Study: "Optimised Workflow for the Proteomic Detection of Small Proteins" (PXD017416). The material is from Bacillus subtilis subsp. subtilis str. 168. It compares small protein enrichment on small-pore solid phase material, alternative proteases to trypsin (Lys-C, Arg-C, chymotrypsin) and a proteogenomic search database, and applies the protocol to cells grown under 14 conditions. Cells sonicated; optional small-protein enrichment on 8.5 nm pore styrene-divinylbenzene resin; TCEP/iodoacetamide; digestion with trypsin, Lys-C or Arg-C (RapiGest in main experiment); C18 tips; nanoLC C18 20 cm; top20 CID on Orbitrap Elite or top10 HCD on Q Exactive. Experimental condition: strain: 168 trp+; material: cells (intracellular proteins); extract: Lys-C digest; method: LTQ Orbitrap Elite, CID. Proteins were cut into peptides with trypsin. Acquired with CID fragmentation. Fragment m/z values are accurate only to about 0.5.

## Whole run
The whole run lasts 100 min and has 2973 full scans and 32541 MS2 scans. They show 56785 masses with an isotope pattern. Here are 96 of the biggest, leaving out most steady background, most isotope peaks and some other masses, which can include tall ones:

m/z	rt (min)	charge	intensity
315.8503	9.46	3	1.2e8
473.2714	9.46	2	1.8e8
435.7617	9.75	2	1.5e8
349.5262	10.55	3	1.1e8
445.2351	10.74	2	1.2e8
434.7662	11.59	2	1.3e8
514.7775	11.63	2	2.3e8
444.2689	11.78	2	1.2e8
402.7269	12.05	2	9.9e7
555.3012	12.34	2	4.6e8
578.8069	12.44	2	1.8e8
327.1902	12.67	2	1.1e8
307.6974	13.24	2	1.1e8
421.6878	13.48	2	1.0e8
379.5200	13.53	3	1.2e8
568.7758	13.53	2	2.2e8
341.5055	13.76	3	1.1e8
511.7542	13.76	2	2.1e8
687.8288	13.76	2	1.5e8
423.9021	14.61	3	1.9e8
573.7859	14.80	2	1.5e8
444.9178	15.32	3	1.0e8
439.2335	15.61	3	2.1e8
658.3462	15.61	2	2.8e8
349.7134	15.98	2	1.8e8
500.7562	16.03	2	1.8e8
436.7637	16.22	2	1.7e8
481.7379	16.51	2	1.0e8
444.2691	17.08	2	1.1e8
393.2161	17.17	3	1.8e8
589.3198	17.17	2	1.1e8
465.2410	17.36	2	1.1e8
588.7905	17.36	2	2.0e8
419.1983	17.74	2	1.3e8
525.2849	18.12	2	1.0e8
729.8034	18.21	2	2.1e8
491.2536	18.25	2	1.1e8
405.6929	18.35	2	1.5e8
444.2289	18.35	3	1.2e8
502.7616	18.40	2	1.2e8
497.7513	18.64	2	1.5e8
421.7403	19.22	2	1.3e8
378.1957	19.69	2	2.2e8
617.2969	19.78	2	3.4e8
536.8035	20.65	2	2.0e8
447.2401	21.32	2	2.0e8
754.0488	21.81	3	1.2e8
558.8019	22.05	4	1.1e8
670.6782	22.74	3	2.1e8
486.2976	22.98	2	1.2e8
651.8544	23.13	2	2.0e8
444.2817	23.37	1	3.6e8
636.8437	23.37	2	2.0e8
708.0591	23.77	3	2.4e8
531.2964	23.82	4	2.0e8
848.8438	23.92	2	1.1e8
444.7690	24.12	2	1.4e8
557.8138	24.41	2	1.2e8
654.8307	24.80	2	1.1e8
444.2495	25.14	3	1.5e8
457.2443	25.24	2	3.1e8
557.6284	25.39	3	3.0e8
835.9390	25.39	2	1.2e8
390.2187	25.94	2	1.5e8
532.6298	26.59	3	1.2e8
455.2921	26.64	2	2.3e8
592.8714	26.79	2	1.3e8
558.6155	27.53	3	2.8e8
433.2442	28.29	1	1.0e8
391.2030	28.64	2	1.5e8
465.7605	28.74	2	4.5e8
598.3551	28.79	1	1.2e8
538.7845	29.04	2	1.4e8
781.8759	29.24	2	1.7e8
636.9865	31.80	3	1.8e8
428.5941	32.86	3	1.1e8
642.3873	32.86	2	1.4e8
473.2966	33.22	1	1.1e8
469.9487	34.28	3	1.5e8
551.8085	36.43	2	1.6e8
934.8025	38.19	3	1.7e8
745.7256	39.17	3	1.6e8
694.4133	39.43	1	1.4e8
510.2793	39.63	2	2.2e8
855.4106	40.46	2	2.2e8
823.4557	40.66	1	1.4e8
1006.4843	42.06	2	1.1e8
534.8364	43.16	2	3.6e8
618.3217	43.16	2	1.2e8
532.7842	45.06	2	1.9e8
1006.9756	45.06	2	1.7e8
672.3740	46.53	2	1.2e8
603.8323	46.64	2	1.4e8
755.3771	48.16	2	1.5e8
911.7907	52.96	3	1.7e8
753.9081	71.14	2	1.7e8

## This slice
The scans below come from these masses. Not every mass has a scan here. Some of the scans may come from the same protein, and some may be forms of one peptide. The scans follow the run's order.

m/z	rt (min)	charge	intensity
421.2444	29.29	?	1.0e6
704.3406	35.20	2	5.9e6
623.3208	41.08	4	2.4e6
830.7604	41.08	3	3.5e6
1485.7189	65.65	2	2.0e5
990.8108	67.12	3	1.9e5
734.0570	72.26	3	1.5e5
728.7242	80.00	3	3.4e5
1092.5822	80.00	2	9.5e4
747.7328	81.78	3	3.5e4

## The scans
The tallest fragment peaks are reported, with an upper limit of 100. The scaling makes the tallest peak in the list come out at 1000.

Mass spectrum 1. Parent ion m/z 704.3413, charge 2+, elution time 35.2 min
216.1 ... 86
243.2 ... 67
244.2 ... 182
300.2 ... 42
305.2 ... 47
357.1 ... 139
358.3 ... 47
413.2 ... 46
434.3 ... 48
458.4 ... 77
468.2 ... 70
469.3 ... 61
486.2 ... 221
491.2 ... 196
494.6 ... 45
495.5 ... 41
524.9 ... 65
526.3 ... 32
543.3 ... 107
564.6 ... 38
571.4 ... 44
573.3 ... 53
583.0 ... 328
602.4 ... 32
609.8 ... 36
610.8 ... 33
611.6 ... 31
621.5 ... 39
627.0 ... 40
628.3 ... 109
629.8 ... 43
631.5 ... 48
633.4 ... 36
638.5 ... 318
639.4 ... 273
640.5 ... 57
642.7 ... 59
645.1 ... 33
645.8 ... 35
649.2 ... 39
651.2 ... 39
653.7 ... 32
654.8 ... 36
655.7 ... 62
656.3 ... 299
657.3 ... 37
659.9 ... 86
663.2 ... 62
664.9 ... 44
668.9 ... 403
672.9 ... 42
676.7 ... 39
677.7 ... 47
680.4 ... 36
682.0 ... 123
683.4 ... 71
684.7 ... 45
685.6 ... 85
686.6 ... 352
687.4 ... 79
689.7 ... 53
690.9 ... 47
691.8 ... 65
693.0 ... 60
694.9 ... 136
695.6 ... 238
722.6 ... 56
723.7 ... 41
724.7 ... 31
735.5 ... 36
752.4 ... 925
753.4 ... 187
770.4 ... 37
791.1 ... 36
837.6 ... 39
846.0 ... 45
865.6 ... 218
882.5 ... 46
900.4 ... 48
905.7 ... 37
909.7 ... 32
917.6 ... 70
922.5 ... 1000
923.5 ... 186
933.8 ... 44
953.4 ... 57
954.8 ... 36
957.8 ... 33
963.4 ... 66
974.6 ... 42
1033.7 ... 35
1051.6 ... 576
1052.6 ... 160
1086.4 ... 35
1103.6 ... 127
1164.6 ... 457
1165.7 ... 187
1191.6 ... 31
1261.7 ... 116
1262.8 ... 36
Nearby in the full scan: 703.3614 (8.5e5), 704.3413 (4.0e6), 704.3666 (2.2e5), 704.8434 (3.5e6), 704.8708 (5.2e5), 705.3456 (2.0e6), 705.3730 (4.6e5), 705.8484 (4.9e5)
First choice: GE(+57.02)LEGINFGESAK [0.50]; else (+57.02)-GELEGINFGESAK [0.20]
These differ only in where the modification sits.
Matched peaks (best match):
216.1: a2
244.2: b2
305.2: y3
357.1: b3
434.3: y4
468.2: b4-H2O
486.2: b4
491.2: y5
543.3: b5
583.0: y11++
628.3: a6
638.5: y6
656.3: b6
657.3: b6 isotope
695.6: p-H2O++
752.4: y7
753.4: y7 isotope
770.4: b7
865.6: y8
900.4: b8-NH3
917.6: b8
922.5: y9
923.5: y9 isotope
974.6: b9
1051.6: y10
1052.6: y10 isotope
1086.4: b10-NH3
1103.6: b10
1164.6: y11
1165.7: y11 isotope
1261.7: b12
1262.8: b12 isotope

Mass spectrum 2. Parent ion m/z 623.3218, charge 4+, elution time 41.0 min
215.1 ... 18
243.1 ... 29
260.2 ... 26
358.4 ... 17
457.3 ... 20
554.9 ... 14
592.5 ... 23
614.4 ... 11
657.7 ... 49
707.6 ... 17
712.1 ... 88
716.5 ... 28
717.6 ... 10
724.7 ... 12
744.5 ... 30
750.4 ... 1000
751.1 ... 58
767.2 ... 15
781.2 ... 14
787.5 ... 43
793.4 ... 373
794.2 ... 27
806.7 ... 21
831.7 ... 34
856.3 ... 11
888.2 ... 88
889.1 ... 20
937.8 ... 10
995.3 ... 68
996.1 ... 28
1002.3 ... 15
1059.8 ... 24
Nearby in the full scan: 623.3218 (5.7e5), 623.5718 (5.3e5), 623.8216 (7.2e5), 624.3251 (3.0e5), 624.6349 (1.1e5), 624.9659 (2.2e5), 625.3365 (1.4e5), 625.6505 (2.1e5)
First choice: IEDYVVENDRRNSAIPMLDLK [0.90]
Matched peaks:
243.1: b2
260.2: y2
657.7: y17+++
712.1: y18+++
716.5: y6
717.6: y6 isotope
750.4: y19+++
793.4: y20+++
831.7: b14++
888.2: b15++

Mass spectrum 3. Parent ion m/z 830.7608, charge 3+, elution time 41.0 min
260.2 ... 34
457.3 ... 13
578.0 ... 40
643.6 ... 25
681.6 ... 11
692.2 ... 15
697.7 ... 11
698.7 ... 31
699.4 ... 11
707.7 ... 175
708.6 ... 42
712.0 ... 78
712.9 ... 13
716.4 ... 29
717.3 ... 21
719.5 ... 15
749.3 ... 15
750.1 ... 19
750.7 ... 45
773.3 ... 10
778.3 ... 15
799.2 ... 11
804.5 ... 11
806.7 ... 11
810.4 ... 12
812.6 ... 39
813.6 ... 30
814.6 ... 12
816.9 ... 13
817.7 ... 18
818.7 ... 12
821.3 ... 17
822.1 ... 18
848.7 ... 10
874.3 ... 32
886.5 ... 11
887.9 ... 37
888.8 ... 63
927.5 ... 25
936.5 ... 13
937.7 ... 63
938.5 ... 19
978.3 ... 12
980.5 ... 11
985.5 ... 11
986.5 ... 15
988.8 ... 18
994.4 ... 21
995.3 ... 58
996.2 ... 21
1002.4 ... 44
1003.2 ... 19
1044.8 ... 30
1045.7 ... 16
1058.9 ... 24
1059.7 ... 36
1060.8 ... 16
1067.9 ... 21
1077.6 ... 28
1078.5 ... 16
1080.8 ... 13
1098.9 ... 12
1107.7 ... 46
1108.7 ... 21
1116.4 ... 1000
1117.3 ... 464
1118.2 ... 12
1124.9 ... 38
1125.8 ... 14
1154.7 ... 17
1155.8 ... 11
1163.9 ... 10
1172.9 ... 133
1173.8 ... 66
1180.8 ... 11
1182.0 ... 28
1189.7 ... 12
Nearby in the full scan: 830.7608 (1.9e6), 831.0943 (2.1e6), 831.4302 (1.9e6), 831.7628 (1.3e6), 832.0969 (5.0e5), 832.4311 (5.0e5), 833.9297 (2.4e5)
The same neutral mass as scan 2, in a different charge state and at about the same time. The peaks in common include that scan's b15++, y2 and y6.
First choice: IEDYVVENDRRNSAIPMLDLK [0.99]
Matched peaks:
260.2: y2
707.7: y12++
716.4: y6
887.9: b15++
1077.6: b9
1078.5: b9 isotope
1116.4: b19++
1124.9: y19++
1172.9: b20++

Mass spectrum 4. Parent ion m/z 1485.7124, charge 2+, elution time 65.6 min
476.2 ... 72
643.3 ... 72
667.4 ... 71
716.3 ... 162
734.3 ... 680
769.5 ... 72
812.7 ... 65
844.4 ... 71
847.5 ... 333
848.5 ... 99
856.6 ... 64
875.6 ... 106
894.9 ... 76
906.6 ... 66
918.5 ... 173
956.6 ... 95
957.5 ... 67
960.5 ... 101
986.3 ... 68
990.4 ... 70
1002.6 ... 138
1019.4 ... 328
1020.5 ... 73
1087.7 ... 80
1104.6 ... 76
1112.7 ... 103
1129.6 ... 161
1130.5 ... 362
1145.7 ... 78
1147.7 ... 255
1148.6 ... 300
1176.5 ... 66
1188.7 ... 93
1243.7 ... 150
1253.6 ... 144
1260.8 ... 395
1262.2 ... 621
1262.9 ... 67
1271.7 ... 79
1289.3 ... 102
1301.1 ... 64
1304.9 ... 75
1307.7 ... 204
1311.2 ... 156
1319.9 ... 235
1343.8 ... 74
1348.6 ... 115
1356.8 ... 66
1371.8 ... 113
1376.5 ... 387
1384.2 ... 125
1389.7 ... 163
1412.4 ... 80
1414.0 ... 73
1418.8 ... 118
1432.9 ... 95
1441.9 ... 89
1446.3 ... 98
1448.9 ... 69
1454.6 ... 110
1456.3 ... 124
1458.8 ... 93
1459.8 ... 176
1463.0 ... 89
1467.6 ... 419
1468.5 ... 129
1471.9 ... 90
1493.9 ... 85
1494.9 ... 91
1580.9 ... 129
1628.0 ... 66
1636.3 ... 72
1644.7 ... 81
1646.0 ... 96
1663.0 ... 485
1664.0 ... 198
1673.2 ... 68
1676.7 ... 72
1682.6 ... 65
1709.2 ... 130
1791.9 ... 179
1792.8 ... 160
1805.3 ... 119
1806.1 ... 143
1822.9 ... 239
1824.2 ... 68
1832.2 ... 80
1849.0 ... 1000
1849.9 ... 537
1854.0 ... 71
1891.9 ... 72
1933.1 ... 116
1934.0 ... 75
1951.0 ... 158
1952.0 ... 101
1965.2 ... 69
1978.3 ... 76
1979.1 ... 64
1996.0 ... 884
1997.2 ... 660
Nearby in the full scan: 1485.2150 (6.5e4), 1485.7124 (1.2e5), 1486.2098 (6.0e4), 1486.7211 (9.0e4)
First choice: AFIN(+0.98)GNTGVVFGEWSEIQTAIEENQSK via the M+1 peak [0.75]; else AFINGN(+0.98)TGVVFGEWSEIQTAIEENQSK via the M+1 peak [0.10]
Matched peaks (best match):
734.3: y6
847.5: y7
848.5: y7 isotope
875.6: b9
918.5: y8
956.6: b10-H2O
1002.6: y9-NH3
1019.4: y9
1020.5: y9 isotope
1104.6: b11-NH3
1129.6: y10-H2O
1147.7: y10
1243.7: y11-NH3
1260.8: y11
1262.2: y23++
1307.7: b13
1319.9: y24++
1371.8: y12-H2O
1376.5: y25++
1389.7: y12
1458.8: y13-H2O
1459.8: y13-NH3
1580.9: b15
1663.0: y14
1664.0: y14 isotope
1791.9: y15
1792.8: y15 isotope
1822.9: b17
1849.0: y16
1849.9: y16 isotope
1951.0: b18
1952.0: b18 isotope
1996.0: y17
1997.2: y17 isotope

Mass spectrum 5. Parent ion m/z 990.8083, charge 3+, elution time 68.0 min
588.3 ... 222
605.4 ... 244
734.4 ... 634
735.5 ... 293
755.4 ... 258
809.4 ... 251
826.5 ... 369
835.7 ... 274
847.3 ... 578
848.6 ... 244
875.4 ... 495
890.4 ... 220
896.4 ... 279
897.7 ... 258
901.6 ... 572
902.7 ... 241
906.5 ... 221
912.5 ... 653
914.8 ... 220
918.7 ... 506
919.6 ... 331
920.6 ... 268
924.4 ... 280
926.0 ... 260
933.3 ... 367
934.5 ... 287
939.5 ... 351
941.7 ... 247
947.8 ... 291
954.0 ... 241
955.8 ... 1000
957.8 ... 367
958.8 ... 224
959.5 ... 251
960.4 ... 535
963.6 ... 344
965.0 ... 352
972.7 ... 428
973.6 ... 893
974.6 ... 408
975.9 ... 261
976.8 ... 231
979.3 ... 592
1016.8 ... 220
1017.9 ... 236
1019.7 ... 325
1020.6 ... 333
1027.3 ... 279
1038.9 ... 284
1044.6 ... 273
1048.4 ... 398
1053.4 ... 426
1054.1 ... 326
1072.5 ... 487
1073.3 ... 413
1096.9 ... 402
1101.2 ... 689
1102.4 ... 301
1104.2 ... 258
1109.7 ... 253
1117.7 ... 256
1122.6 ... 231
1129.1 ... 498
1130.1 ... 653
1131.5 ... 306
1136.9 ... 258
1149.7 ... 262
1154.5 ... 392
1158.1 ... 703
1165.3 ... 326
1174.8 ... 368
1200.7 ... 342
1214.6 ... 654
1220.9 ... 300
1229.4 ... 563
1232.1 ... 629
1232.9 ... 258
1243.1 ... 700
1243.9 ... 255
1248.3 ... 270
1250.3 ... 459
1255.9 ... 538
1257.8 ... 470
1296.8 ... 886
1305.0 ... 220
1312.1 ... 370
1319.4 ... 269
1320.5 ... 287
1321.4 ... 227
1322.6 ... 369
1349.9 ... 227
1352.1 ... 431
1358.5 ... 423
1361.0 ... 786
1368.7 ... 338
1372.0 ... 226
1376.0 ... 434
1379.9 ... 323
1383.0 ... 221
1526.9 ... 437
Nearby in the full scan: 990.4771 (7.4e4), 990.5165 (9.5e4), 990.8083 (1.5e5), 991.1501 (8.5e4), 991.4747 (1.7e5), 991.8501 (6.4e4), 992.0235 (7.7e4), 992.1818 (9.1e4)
First choice: AFIN(+0.98)GNTGVVFGEWSEIQTAIEENQSK via the M+1 peak [0.30]; else AFIN(+0.98)GNTGVVFGEWSEIQ(+0.98)TAIEENQSK [0.15]; else AFINGN(+0.98)TGVVFGEWSEIQTAIEENQSK via the M+1 peak [0.05]
Matched peaks (best match):
588.3: y5-NH3
605.4: y5
734.4: y6
735.5: y6 isotope
847.3: y7
875.4: b9
896.4: y15++
918.7: y8
919.6: y8 isotope
975.9: b18++
1019.7: y9
1048.4: y18++
1109.7: b21-H2O++
1305.0: b24++
1368.7: b25++

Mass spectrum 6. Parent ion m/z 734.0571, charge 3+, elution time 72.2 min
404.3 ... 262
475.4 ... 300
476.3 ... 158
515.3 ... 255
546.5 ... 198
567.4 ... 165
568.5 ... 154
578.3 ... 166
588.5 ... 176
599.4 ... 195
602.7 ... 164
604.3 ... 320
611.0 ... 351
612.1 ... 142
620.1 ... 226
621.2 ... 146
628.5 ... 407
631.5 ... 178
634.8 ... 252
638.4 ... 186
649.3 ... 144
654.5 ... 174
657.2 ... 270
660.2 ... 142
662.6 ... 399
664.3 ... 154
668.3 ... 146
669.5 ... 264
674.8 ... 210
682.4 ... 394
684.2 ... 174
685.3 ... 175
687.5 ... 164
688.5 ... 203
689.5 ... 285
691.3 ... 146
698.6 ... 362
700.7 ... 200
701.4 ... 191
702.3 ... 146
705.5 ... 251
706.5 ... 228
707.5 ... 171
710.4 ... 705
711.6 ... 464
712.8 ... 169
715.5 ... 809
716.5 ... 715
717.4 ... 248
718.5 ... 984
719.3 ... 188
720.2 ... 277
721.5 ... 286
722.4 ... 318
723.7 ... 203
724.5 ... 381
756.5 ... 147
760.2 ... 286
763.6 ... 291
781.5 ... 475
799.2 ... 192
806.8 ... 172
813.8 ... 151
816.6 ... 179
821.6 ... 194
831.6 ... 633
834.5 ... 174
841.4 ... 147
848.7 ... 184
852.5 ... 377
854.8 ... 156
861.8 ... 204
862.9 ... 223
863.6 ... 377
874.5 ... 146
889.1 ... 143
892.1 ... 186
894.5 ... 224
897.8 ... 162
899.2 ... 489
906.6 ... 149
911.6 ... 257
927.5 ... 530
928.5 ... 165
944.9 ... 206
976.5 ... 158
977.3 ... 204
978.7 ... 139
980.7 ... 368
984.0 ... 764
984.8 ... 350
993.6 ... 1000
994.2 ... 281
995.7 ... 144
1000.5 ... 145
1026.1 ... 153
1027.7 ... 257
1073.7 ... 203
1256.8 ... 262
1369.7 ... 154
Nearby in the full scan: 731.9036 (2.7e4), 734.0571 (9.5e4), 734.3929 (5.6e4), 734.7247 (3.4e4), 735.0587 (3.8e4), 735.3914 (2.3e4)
First choice: LTPEQIVAGAM(+15.99)ELLNEAGISK [0.99]
Matched peaks:
404.3: y4
475.4: y5
604.3: y6
611.0: y11++
654.5: a6
682.4: b6
710.4: y14++
718.5: y7
719.3: y7 isotope
760.2: y15++
781.5: b7
799.2: b15++
816.6: y16++
831.6: y8
852.5: b8
863.6: b16++
899.2: b17++
927.5: b18++
980.7: b10
984.0: b19++
993.6: y19++
1027.7: b20++
1073.7: y10
1256.8: b12
1369.7: b13

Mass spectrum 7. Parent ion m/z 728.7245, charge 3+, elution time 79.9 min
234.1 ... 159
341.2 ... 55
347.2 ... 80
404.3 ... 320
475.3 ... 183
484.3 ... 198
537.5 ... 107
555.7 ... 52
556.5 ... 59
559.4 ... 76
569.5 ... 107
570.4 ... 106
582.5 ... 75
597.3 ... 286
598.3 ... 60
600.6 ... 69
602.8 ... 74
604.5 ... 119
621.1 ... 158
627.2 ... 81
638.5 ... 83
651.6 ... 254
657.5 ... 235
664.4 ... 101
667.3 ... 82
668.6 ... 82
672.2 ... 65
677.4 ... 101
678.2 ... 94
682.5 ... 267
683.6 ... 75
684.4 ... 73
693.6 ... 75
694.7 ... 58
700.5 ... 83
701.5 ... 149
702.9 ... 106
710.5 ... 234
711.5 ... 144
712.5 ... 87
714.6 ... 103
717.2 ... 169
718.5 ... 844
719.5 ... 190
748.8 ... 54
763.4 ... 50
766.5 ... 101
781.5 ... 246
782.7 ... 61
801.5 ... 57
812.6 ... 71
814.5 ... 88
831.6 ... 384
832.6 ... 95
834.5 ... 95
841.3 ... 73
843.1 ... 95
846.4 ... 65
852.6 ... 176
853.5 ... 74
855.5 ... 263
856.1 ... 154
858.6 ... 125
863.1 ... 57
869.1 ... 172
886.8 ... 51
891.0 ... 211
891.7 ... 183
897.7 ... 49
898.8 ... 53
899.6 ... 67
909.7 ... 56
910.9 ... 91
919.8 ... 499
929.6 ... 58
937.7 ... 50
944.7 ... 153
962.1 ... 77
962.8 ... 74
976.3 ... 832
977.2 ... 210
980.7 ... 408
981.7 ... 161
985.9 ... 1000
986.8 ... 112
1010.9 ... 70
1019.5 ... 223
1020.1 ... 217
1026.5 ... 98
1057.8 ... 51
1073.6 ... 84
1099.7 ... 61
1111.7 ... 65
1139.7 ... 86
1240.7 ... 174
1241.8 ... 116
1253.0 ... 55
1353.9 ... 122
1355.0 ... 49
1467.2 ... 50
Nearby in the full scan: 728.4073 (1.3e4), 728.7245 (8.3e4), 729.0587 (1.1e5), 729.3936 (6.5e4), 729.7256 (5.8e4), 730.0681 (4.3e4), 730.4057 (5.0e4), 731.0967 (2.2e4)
Relative to scan 6, the neutral mass is about 16.00 Da lighter. The peaks in common include that scan's b8, b10, y4, y5, y6, y7, y8 and y10. Moved by the same mass, divided by the ion's charge: that scan's b12 to 1240.7, b16++ to 855.5, b17++ to 891.0, b18++ to 919.8, b19++ to 976.3.
First choice: LTPEQIVAGAMELLNEAGISK [0.99]
Matched peaks:
234.1: y2
347.2: y3
404.3: y4
475.3: y5
537.5: y10++
556.5: b11++
569.5: b5
604.5: y6
621.1: b12++
638.5: y12++
664.4: b6-H2O
667.3: y13++
668.6: b13-H2O++
677.4: b13++
682.5: b6
683.6: b6 isotope
718.5: y7
719.5: y7 isotope
763.4: b7-H2O
781.5: b7
782.7: b7 isotope
814.5: y8-NH3
831.6: y8
832.6: y8 isotope
834.5: b8-H2O
852.6: b8
853.5: b8 isotope
855.5: b16++
891.0: b17++
909.7: b9
919.8: b18++
944.7: y9
976.3: b19++
980.7: b10
981.7: b10 isotope
985.9: y19++
1019.5: b20++
1073.6: y10
1111.7: b11
1240.7: b12
1241.8: b12 isotope

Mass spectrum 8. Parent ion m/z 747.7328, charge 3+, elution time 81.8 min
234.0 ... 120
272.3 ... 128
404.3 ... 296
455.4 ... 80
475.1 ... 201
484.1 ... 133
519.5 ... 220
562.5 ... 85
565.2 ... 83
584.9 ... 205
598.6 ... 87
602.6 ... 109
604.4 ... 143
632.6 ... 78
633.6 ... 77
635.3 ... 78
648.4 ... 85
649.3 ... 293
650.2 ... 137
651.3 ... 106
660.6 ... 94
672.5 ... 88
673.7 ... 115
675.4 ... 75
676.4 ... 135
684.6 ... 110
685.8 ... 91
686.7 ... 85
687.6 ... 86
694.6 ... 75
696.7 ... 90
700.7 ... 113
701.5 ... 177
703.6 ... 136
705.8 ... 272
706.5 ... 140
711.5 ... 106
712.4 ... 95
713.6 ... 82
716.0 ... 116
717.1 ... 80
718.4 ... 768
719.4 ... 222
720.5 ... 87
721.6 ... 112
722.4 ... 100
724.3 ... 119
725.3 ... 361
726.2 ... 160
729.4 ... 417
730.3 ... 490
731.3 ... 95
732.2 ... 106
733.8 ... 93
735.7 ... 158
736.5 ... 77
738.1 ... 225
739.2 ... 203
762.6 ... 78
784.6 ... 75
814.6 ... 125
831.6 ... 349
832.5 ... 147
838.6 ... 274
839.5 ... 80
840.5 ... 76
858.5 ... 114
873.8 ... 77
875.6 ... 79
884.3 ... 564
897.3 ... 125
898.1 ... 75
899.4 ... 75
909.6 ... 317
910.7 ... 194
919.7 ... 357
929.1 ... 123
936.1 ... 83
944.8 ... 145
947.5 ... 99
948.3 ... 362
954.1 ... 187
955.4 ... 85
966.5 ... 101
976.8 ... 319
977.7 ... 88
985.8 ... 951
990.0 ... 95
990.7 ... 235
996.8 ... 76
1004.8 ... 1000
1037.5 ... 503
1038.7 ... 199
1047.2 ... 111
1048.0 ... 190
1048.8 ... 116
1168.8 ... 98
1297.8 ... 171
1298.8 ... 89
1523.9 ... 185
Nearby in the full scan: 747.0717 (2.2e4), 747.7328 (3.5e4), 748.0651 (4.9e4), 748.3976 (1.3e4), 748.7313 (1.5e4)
First choice: (+57.02)-LTPEQIVAGAMELLNEAGISK [0.45]; else LTPE(+57.02)QIVAGAMELLNEAGISK [0.15]
These differ only in where the modification sits.
Matched peaks (best match):
234.0: y2
272.3: b2
404.3: y4
519.5: b10++
584.9: b11++
604.4: y6
649.3: b12++
718.4: y7
719.4: y7 isotope
762.6: b14++
831.6: y8
832.5: y8 isotope
838.6: b7
839.5: b7 isotope
884.3: b16++
909.6: b8
910.7: b8 isotope
919.7: b17++
948.3: b18++
966.5: b9
985.8: y19++
1004.8: b19++
1037.5: b10
1038.7: b10 isotope
1048.0: b20++
1168.8: b11
1297.8: b12
1298.8: b12 isotope
1523.9: b14

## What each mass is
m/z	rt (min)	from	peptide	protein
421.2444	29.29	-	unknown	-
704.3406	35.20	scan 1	GE(+57.02)LEGINFGESAK (uncertain)	dapH, if the peptide is right
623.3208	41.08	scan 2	IEDYVVENDRRNSAIPMLDLK	dapH
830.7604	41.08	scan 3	IEDYVVENDRRNSAIPMLDLK	dapH
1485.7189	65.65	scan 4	AFIN(+0.98)GNTGVVFGEWSEIQTAIEENQSK via the M+1 peak (uncertain)	dapH
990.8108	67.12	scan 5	AFIN(+0.98)GNTGVVFGEWSEIQTAIEENQSK via the M+1 peak (only a guess)	dapH, if the peptide is right
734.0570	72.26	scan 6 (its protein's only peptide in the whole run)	LTPEQIVAGAM(+15.99)ELLNEAGISK	efeM (rests on one peptide)
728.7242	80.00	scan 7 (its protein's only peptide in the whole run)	LTPEQIVAGAMELLNEAGISK	efeM (rests on one peptide)
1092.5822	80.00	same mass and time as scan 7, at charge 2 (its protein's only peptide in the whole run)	LTPEQIVAGAMELLNEAGISK	efeM (rests on one peptide)
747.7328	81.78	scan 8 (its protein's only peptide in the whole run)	(+57.02)-LTPEQIVAGAMELLNEAGISK (only a guess)	efeM, if the peptide is right (rests on one peptide)

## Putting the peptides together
- Scans 2, 3 and 4: 2 peptides of 2,3,4,5-tetrahydropyridine-2,6-dicarboxylate N-acetyltransferase (dapH, O34981). These scans cover residues 41-88 of its 236 residues. Scans 1 and 5 may belong here too.